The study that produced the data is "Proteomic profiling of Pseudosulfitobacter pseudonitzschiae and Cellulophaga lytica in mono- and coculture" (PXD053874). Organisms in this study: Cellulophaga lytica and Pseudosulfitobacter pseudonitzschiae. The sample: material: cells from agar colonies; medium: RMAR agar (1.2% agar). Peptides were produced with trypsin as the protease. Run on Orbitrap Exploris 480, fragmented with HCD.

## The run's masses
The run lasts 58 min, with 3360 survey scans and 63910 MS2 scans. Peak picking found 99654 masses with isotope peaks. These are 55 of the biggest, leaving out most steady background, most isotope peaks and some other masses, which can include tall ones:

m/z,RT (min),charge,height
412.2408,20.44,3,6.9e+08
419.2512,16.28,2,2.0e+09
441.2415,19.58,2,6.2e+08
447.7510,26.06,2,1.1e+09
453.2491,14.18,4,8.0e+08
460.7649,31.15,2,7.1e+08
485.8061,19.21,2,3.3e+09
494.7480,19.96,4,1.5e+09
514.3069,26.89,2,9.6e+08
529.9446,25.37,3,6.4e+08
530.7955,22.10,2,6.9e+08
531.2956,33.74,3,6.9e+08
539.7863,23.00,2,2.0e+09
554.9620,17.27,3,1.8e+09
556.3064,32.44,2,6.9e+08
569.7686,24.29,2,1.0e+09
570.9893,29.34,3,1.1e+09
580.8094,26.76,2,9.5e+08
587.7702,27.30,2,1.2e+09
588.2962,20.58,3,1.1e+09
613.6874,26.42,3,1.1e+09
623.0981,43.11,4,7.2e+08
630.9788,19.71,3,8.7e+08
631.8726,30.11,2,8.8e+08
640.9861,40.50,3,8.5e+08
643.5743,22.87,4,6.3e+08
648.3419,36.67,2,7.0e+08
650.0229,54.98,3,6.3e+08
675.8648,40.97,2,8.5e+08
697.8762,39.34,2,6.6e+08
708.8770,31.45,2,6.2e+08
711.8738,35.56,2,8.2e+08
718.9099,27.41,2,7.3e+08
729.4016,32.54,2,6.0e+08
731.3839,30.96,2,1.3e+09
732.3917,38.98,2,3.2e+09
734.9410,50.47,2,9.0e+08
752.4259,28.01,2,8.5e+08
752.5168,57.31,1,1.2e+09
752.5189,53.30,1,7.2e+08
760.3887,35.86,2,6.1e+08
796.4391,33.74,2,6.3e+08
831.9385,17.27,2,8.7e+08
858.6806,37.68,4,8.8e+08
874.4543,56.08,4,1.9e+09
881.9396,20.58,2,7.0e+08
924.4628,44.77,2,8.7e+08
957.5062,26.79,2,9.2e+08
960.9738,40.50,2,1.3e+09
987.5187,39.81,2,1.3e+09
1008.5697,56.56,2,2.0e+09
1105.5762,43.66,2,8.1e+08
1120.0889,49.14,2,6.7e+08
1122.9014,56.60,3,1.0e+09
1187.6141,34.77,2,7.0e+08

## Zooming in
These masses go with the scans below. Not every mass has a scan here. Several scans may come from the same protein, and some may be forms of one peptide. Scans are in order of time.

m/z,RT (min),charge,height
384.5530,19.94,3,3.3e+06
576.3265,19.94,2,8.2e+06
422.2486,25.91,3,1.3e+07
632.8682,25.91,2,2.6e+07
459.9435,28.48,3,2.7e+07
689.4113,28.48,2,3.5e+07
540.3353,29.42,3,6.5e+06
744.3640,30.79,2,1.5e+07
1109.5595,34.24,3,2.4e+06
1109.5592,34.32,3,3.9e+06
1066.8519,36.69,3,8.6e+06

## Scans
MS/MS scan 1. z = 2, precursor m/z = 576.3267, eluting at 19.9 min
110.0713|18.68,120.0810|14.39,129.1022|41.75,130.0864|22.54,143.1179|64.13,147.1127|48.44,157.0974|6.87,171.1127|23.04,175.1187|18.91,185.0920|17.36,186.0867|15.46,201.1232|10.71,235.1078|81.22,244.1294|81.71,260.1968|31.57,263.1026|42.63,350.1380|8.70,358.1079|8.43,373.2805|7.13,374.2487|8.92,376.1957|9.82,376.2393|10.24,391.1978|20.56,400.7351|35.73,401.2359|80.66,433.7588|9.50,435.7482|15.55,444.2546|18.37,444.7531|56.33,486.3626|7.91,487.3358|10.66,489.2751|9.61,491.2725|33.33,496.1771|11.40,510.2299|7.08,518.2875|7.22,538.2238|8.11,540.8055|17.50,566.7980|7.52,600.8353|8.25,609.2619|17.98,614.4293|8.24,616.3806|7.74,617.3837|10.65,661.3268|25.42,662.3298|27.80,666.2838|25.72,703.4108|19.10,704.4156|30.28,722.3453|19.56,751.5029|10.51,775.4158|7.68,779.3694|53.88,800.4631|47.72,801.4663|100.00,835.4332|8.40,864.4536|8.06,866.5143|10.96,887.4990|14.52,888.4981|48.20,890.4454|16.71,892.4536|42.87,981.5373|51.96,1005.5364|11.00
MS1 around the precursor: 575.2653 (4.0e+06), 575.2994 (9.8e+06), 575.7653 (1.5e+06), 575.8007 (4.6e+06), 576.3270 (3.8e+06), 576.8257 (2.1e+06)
Top candidate: AVDDHQLILK (99%)
Assignments:
y1 +K: 147.11
y2 +L: 260.20
y3 +I: 373.28
y4 +L: 486.36
y5 +Q: 614.43
y7 +DH: 866.51
y7 2+: 433.76
y8 +D: 981.54
y8 2+: 491.27
y9 2+ +V: 540.81
b2 +AV: 171.11
b5 +DDH: 538.22
b6 +Q: 666.28
b7 +L: 779.37
b8 +I: 892.45
b9 +L: 1005.54
y1-H2O: 129.10
y1-NH3: 130.09
a2: 143.12
a5: 510.23
a8: 864.45
int DDHQ: 496.18
H immonium: 110.07

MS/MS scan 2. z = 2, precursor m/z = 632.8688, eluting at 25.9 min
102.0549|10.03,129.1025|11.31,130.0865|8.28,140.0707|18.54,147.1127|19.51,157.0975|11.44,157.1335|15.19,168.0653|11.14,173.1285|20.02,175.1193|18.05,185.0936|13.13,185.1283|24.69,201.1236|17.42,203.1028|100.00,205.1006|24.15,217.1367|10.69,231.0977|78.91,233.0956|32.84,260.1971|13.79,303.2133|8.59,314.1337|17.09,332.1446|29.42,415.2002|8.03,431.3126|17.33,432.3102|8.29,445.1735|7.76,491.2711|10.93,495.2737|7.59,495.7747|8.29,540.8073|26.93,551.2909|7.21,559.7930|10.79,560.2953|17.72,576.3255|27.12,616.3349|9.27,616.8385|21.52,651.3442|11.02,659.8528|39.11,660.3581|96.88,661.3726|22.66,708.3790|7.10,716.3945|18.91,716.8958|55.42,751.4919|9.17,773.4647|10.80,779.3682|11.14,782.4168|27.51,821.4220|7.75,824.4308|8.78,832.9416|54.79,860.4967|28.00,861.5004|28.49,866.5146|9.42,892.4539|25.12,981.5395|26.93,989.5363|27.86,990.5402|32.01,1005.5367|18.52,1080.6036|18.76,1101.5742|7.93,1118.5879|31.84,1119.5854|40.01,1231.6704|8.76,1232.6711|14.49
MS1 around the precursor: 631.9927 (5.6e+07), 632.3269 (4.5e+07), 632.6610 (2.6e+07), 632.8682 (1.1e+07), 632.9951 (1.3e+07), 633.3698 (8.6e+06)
Relative to scan 1, this peptide measures about 113.08 Da heavier. Shared peaks include scan 1's y1, y2, y7, y8, y8 2+ and y9 2+. Shifted by that mass: that scan's b6 to 779.37 (b7 here), b7 to 892.45 (b8 here), b8 to 1005.54 (b9 here).
Top candidate: LAVDDHQLILK (99%)
Assignments:
y1 +K: 147.11
y2 +L: 260.20
y7: 866.51
y8 +D: 981.54
y8 2+: 491.27
y9 +V: 1080.60
y9 2+: 540.81
y10 2+ +A: 576.33
b2 +LA: 185.13
b7: 779.37
b8 +L: 892.45
b9 +I: 1005.54
y1-H2O: 129.10
y1-NH3: 130.09
a2: 157.13

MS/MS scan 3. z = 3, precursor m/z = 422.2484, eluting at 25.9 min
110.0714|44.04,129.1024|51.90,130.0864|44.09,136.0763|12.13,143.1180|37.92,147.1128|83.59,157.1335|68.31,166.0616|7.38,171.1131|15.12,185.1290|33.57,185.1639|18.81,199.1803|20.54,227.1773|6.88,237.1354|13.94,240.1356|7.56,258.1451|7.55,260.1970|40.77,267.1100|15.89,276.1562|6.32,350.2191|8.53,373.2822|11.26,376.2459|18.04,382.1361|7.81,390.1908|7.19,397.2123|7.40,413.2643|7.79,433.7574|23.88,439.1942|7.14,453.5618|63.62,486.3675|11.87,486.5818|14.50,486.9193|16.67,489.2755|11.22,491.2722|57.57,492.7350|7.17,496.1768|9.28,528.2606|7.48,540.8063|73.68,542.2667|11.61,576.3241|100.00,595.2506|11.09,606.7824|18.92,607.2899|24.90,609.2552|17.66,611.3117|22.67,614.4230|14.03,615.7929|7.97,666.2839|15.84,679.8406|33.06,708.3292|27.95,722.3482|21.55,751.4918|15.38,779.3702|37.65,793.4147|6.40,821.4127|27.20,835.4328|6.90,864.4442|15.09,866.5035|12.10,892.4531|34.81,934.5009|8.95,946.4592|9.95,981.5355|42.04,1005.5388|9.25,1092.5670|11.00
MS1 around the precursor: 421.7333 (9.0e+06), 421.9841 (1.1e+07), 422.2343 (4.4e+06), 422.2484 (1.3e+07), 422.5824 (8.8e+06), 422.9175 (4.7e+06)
The same neutral mass as scan 2, at another charge and at about the same time. Shared peaks include scan 2's b9, y1, y2, y7, y8, y8 2+, y9 2+ and y10 2+.
Top candidate: LAVDDHQLILK (99%)
Assignments:
y1 +K: 147.11
y2 +L: 260.20
y3 +I: 373.28
y4 +L: 486.37
y5 +Q: 614.42
y6 +H: 751.49
y6 2+: 376.25
y7 +D: 866.50
y7 2+: 433.76
y8 +D: 981.54
y8 2+: 491.27
y9 2+ +V: 540.81
y10 2+ +A: 576.32
b2 +LA: 185.13
b7: 779.37
b7 2+: 390.19
b8 +L: 892.45
b9 +I: 1005.54
y1-H2O: 129.10
y1-NH3: 130.09
a2: 157.13
int AV-CO: 143.12
int AV: 171.11
int LI-CO: 199.18
int LI: 227.18
int DDHQ: 496.18
H immonium: 110.07

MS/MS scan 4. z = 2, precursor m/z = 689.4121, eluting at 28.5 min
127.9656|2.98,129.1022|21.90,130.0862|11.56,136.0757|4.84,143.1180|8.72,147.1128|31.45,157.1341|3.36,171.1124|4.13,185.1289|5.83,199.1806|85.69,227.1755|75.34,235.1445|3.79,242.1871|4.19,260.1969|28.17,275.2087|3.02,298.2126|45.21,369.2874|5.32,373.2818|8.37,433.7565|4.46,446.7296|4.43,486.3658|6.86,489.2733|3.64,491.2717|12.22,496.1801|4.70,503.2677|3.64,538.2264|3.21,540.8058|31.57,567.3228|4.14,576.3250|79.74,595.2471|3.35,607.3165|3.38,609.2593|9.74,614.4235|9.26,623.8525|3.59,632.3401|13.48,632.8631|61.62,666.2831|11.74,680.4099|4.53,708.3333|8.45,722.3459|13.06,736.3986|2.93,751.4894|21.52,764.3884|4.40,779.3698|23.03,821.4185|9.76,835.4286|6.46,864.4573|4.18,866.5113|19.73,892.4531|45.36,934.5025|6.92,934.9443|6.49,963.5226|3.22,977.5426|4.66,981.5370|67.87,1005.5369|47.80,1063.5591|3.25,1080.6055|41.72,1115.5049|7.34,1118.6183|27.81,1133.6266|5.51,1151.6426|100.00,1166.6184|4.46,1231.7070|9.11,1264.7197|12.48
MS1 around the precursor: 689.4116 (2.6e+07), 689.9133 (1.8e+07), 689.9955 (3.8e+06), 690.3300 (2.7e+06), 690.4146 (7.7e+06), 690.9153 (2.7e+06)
Relative to scan 3, the neutral mass is about 113.09 Da heavier. Shared peaks include that scan's y5, y6, y7, y7 2+, y8, y8 2+, y9 2+ and y10 2+. Moved by the same mass, divided by the ion's charge: scan 3's b2 to 298.21 (b3 here), b7 to 892.45 (b8 here), b7 2+ to 446.73 (b8 2+ here), b8 to 1005.54 (b9 here), b9 to 1118.62 (b10 here).
Top candidate: ILAVDDHQLILK (99%)
Assignments:
y1 +K: 147.11
y2 +L: 260.20
y3 +I: 373.28
y4 +L: 486.37
y5 +Q: 614.42
y6 +H: 751.49
y7 +D: 866.51
y7 2+: 433.76
y8 +D: 981.54
y8 2+: 491.27
y9 +V: 1080.61
y9 2+: 540.81
y10 +A: 1151.64
y10 2+: 576.33
y11 +L: 1264.72
y11 2+: 632.86
b2 +IL: 227.18
b3 +A: 298.21
b7: 764.39
b8 +Q: 892.45
b8 2+: 446.73
b9 +L: 1005.54
b9 2+: 503.27
b10 +I: 1118.62
b11 +L: 1231.71
y1-H2O: 129.10
y1-NH3: 130.09
y2-H2O: 242.19
y8-H2O: 963.52
y10-H2O: 1133.63
y10-H2O 2+: 567.32
a2: 199.18
a7: 736.40
a8: 864.46
a9: 977.54
parent-H2O 2+: 680.41
int AV-CO: 143.12
int LA-CO: 157.13
int AV: 171.11
int LA: 185.13
int DDHQ: 496.18

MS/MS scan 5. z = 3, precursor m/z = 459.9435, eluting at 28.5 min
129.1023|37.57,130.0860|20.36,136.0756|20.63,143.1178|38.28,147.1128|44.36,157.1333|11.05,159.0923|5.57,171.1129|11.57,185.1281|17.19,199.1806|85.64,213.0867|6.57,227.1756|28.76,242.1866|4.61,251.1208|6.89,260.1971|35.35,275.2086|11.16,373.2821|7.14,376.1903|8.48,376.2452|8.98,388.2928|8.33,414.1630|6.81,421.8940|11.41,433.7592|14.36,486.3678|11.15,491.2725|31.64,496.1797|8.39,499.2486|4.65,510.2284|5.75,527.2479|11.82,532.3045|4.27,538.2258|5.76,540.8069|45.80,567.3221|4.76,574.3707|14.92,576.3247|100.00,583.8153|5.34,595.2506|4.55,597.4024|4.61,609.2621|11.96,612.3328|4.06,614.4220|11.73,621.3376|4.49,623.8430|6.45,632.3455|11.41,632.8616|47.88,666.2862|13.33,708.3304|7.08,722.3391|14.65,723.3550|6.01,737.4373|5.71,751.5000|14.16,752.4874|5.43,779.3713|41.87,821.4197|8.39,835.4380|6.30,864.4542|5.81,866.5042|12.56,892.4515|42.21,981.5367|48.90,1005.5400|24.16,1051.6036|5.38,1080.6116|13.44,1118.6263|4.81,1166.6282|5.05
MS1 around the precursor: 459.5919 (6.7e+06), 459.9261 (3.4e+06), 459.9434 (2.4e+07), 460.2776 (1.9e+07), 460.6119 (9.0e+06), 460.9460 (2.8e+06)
Same neutral mass as scan 4, in a different charge state and at about the same time. The peaks in common include scan 4's y7, y7 2+, y8, y8 2+, y9, y9 2+, y10 2+ and y11 2+.
Top candidate: ILAVDDHQLILK (99%)
Assignments:
y1 +K: 147.11
y2 +L: 260.20
y3 +I: 373.28
y4 +L: 486.37
y5 +Q: 614.42
y6 2+ +H: 376.25
y7 +D: 866.50
y7 2+: 433.76
y8 +D: 981.54
y8 2+: 491.27
y9 +V: 1080.61
y9 2+: 540.81
y10 2+ +A: 576.32
y11 2+ +L: 632.86
b2 +IL: 227.18
b8: 892.45
b9 +L: 1005.54
b10 +I: 1118.63
y1-H2O: 129.10
y1-NH3: 130.09
y2-H2O: 242.19
y5-NH3: 597.40
y10-H2O 2+: 567.32
a2: 199.18
a8: 864.45
int AV-CO: 143.12
int LA-CO: 157.13
int AV: 171.11
int LA: 185.13
int DDHQ: 496.18

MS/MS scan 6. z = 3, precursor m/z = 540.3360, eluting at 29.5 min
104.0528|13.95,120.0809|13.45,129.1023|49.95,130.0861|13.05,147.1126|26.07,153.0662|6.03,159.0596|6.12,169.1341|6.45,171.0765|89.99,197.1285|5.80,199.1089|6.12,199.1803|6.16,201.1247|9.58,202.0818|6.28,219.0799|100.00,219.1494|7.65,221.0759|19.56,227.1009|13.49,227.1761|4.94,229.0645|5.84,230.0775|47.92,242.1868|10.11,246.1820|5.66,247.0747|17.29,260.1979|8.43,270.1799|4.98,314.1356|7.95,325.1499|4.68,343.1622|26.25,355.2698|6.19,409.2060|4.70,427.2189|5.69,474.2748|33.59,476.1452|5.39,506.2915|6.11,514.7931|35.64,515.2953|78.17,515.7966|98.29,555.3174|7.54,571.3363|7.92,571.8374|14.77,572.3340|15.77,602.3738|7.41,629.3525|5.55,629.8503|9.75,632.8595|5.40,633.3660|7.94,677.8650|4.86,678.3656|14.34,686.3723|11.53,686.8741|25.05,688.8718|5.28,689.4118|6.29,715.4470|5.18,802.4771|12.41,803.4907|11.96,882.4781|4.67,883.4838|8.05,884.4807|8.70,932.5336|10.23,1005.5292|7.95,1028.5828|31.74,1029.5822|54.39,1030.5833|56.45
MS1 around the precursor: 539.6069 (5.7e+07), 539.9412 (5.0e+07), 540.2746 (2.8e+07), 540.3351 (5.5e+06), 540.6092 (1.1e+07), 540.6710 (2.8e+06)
Top candidate: LKILAVDDHQLILK (35%)
Assignments:
y1 +K: 147.11
y2 +L: 260.20
y11 2+: 632.86
y12 2+ +I: 689.41
b2 +LK: 242.19
b3 +I: 355.27
y1-H2O: 129.10
y1-NH3: 130.09
b3-H2O 2+: 169.13
y11 2+ iso1: 633.37

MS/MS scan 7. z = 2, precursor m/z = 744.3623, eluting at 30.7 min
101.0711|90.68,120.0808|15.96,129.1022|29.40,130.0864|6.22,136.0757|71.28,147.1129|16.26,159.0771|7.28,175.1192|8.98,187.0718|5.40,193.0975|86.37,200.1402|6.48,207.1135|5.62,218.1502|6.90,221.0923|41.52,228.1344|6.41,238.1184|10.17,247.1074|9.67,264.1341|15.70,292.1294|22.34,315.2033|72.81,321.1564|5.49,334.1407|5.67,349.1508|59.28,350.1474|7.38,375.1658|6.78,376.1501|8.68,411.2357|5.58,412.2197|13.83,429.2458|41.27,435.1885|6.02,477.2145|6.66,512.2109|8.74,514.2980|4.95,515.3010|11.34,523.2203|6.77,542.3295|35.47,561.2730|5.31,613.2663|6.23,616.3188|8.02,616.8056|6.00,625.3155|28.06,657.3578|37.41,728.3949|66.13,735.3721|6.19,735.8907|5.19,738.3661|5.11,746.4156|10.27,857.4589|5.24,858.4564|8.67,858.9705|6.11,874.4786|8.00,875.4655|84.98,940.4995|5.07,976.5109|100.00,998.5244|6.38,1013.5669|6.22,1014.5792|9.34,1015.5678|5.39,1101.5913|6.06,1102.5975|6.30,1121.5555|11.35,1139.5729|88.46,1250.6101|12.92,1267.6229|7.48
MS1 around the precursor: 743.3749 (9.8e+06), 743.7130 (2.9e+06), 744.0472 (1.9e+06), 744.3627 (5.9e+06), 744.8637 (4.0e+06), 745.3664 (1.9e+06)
Top candidate: GYQYTFADINPAK (99%)
Assignments:
y1 +K: 147.11
y2 +A: 218.15
y3 +P: 315.20
y4 +N: 429.25
y5 +I: 542.33
y6 +D: 657.36
y7 +A: 728.39
y8 +F: 875.47
y9 +T: 976.51
y10 +Y: 1139.57
y11 +Q: 1267.62
b2 +GY: 221.09
b3 +Q: 349.15
b4 +Y: 512.21
b5 +T: 613.27
y1-H2O: 129.10
y1-NH3: 130.09
y2-H2O: 200.14
y4-H2O: 411.24
y4-NH3: 412.22
y8-H2O: 857.46
y10-H2O: 1121.56
y11-NH3: 1250.61
y11-H2O 2+: 625.32
a2: 193.10
a3: 321.16
int AD-CO: 159.08
int AD: 187.07
int IN: 228.13
int YQ-CO: 264.13
int YQ: 292.13
int FAD: 334.14
int TFAD: 435.19
Q immonium: 101.07
F immonium: 120.08
Y immonium: 136.08

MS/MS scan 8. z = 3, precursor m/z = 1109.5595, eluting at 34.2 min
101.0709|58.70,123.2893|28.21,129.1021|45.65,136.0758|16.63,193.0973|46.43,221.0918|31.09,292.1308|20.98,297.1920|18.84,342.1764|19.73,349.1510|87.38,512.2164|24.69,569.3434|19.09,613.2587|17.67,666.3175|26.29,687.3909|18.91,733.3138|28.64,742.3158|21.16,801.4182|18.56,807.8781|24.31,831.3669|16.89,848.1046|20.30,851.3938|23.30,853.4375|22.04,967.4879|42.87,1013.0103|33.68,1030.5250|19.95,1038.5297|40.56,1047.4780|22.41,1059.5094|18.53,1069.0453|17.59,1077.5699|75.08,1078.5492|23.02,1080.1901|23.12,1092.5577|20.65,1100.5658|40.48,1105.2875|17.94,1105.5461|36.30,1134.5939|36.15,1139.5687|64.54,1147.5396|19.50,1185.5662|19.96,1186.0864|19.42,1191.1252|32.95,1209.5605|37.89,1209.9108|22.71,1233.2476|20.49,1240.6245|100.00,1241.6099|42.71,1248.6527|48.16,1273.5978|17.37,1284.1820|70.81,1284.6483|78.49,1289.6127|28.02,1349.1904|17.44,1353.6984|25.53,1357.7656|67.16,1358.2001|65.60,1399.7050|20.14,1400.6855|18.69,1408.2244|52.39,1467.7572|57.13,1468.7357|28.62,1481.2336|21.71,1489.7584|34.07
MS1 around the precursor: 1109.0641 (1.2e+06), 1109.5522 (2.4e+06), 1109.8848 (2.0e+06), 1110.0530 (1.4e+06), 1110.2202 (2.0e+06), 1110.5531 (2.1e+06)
Relative to scan 7, this peptide measures about 1838.95 Da heavier. Shared peaks include scan 7's b2, b3, b4 and b5.
Top candidate: GYQYTFADINPAKYNINLTTANSYQEAKK (90%)
Assignments:
y7: 853.44
y8 +N: 967.49
y9 +A: 1038.53
y10 +T: 1139.57
y11 +T: 1240.62
y12 +L: 1353.70
y13 +N: 1467.76
y19 2+: 1077.57
y20 2+ +N: 1134.59
y21 2+ +I: 1191.13
y22 2+ +D: 1248.65
y23 2+ +A: 1284.18
y25 2+ +TF: 1408.22
y26 2+ +Y: 1489.76
b2 +GY: 221.09
b3 +Q: 349.15
b4 +Y: 512.22
b5 +T: 613.26
b7 +FA: 831.37
y1-H2O: 129.10
y19-NH3 2+: 1069.05
y24-NH3 2+: 1349.19
y25-NH3 2+: 1399.71
y26-NH3 2+: 1481.23
b6-H2O: 742.32
b14-H2O 2+: 807.88
a2: 193.10
int YQ: 292.13
int PAK: 297.19
int NIN: 342.18
Q immonium: 101.07
Y immonium: 136.08

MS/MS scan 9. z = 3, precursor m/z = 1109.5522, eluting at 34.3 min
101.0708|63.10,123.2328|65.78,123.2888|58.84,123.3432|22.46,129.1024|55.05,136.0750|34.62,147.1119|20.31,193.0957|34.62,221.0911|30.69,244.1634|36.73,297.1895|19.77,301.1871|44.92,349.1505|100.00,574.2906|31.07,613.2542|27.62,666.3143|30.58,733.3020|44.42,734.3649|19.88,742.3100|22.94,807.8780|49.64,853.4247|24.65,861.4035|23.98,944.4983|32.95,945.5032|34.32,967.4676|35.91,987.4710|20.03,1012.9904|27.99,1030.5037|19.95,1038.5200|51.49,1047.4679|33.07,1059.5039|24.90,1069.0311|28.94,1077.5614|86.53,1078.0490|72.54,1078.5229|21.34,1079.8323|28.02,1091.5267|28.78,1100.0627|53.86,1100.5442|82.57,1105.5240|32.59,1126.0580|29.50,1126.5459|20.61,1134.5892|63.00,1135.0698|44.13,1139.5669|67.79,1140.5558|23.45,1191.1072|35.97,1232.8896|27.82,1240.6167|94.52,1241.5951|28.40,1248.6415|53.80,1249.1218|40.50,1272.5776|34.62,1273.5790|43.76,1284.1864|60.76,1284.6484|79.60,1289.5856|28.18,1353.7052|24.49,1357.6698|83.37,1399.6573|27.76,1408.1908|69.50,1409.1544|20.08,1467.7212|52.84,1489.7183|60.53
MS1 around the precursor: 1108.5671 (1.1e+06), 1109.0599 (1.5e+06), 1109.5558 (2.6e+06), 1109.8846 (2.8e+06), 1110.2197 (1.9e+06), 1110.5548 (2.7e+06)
Same precursor as scan 8 and at about the same time. The peaks in common include that scan's y9, y10, y11, y12, y19 2+, y20 2+, y21 2+ and y22 2+.
Top candidate: GYQYTFADINPAKYNINLTTANSYQEAKK (99%)
Assignments:
y1 +K: 147.11
y7: 853.42
y8 +N: 967.47
y9 +A: 1038.52
y10 +T: 1139.57
y11 +T: 1240.62
y12 +L: 1353.71
y13 +N: 1467.72
y13 2+: 734.36
y19 2+: 1077.56
y20 2+ +N: 1134.59
y21 2+ +I: 1191.11
y22 2+ +D: 1248.64
y24 2+ +FA: 1357.67
y25 2+ +T: 1408.19
b2 +GY: 221.09
b3 +Q: 349.15
b5 +YT: 613.25
b17 2+: 987.47
y1-H2O: 129.10
y19-NH3 2+: 1069.03
y20-NH3 2+: 1126.06
b6-H2O: 742.31
b14-H2O 2+: 807.88
a2: 193.10
int PAK: 297.19
Q immonium: 101.07
Y immonium: 136.08

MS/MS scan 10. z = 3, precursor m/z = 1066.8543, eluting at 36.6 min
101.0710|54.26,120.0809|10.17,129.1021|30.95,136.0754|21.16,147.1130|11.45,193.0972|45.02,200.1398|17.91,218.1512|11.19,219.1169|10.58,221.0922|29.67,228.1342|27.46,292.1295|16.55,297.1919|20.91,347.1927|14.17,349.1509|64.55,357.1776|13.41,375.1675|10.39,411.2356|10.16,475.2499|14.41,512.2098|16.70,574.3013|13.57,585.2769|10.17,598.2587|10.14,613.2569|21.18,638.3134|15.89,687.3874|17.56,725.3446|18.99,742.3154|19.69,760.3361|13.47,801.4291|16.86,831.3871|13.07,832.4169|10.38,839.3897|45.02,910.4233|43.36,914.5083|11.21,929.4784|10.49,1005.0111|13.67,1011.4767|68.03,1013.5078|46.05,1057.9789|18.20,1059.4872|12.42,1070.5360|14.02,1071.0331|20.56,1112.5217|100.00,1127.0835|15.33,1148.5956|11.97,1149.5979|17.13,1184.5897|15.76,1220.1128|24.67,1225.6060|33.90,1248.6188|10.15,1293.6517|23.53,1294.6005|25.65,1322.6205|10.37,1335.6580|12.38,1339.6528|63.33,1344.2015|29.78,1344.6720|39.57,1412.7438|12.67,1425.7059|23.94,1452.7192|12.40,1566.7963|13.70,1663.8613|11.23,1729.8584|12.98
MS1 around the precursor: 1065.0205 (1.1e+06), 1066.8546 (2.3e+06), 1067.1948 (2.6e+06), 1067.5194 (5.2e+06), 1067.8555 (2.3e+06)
Relative to scan 9, this peptide measures about 128.09 Da lighter. Recurring here: that scan's b2, b3, b5 and y1. Shifted by that mass: scan 9's y7 to 725.34 (y6 here), y8 to 839.39 (y7 here), y9 to 910.42 (y8 here), y10 to 1011.48 (y9 here), y11 to 1112.52 (y10 here).
Top candidate: GYQYTFADINPAKYNINLTTANSYQEAK (99%)
Assignments:
y1 +K: 147.11
y2 +A: 218.15
y3 +E: 347.19
y4 +Q: 475.25
y5 +Y: 638.31
y6 +S: 725.34
y7 +N: 839.39
y8 +A: 910.42
y9 +T: 1011.48
y10 +T: 1112.52
y11 +L: 1225.61
y12 +N: 1339.65
y13 +I: 1452.72
y14 +N: 1566.80
y15 +Y: 1729.86
y16 2+ +K: 929.48
y18 2+ +PA: 1013.51
y19 2+ +N: 1070.54
y20 2+ +I: 1127.08
y21 2+ +D: 1184.59
y22 2+ +A: 1220.11
y23 2+ +F: 1293.65
y25 2+ +YT: 1425.71
b2 +GY: 221.09
b3 +Q: 349.15
b4 +Y: 512.21
b5 +T: 613.26
b6 +F: 760.34
b9 +ADI: 1059.49
y1-H2O: 129.10
y2-H2O: 200.14
y12-NH3: 1322.62
y18-NH3 2+: 1005.01
y24-NH3 2+: 1335.66
b6-H2O: 742.32
a2: 193.10
int IN: 228.13
int YQ: 292.13
int PAK: 297.19
int NPAK: 411.24
int PAKYN: 574.30
int PAKYNI: 687.39
Q immonium: 101.07
F immonium: 120.08
Y immonium: 136.08
y19 2+ iso1: 1071.03

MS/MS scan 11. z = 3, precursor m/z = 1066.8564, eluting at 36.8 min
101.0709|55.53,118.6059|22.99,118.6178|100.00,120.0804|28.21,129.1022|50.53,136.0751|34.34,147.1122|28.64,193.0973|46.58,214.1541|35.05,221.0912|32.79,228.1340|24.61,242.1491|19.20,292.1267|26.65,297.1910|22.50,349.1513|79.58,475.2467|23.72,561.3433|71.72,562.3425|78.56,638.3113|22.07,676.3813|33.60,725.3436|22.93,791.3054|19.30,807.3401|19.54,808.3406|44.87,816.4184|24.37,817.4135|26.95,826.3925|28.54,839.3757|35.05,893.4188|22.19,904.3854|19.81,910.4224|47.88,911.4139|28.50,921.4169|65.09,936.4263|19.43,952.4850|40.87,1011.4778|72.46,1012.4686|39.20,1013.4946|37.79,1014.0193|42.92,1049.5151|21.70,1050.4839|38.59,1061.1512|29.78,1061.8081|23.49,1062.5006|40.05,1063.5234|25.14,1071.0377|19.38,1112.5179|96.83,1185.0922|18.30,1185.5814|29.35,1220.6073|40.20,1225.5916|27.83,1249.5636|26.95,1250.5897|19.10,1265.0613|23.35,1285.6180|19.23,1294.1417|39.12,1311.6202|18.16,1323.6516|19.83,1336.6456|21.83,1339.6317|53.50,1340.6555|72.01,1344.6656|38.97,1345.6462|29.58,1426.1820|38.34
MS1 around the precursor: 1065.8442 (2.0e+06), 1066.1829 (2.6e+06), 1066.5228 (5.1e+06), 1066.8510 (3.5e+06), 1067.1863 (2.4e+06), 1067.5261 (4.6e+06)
The same precursor as scan 10 and at about the same time. Recurring here: scan 10's y5, y6, y7, y8, y9, y10, y11 and y12.
Top candidate: GYQYTFADINPAKYNINLTTANSYQEAK (90%)
Assignments:
y1 +K: 147.11
y4 +QEA: 475.25
y5 +Y: 638.31
y6 +S: 725.34
y7 +N: 839.38
y8 +A: 910.42
y9 +T: 1011.48
y10 +T: 1112.52
y11 +L: 1225.59
y12 +N: 1339.63
b2 +GY: 221.09
b3 +Q: 349.15
y1-H2O: 129.10
a2: 193.10
int PAK: 297.19
Q immonium: 101.07
F immonium: 120.08
Y immonium: 136.08

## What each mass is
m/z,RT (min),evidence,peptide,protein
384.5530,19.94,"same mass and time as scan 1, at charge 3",AVDDHQLILK,Response regulator receiver (F0R9Y0)
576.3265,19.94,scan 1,AVDDHQLILK,Response regulator receiver (F0R9Y0)
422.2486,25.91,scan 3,LAVDDHQLILK,Response regulator receiver (F0R9Y0)
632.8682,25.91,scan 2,LAVDDHQLILK,Response regulator receiver (F0R9Y0)
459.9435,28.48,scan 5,ILAVDDHQLILK,Response regulator receiver (F0R9Y0)
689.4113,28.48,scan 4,ILAVDDHQLILK,Response regulator receiver (F0R9Y0)
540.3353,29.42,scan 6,LKILAVDDHQLILK (only a guess),"Response regulator receiver (F0R9Y0), if the peptide is right"
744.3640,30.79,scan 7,GYQYTFADINPAK,Response regulator receiver (F0R9Y0)
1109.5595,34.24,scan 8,GYQYTFADINPAKYNINLTTANSYQEAKK,Response regulator receiver (F0R9Y0)
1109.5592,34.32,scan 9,GYQYTFADINPAKYNINLTTANSYQEAKK,Response regulator receiver (F0R9Y0)
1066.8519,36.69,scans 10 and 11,GYQYTFADINPAKYNINLTTANSYQEAK,Response regulator receiver (F0R9Y0)

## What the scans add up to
- Scans 1, 2, 3, 4, 5, 7, 8, 9, 10 and 11: 6 peptides of Response regulator receiver (Celly_2658, F0R9Y0). These scans cover residues 6-46 of its 221 residues. Scan 6 may belong here too.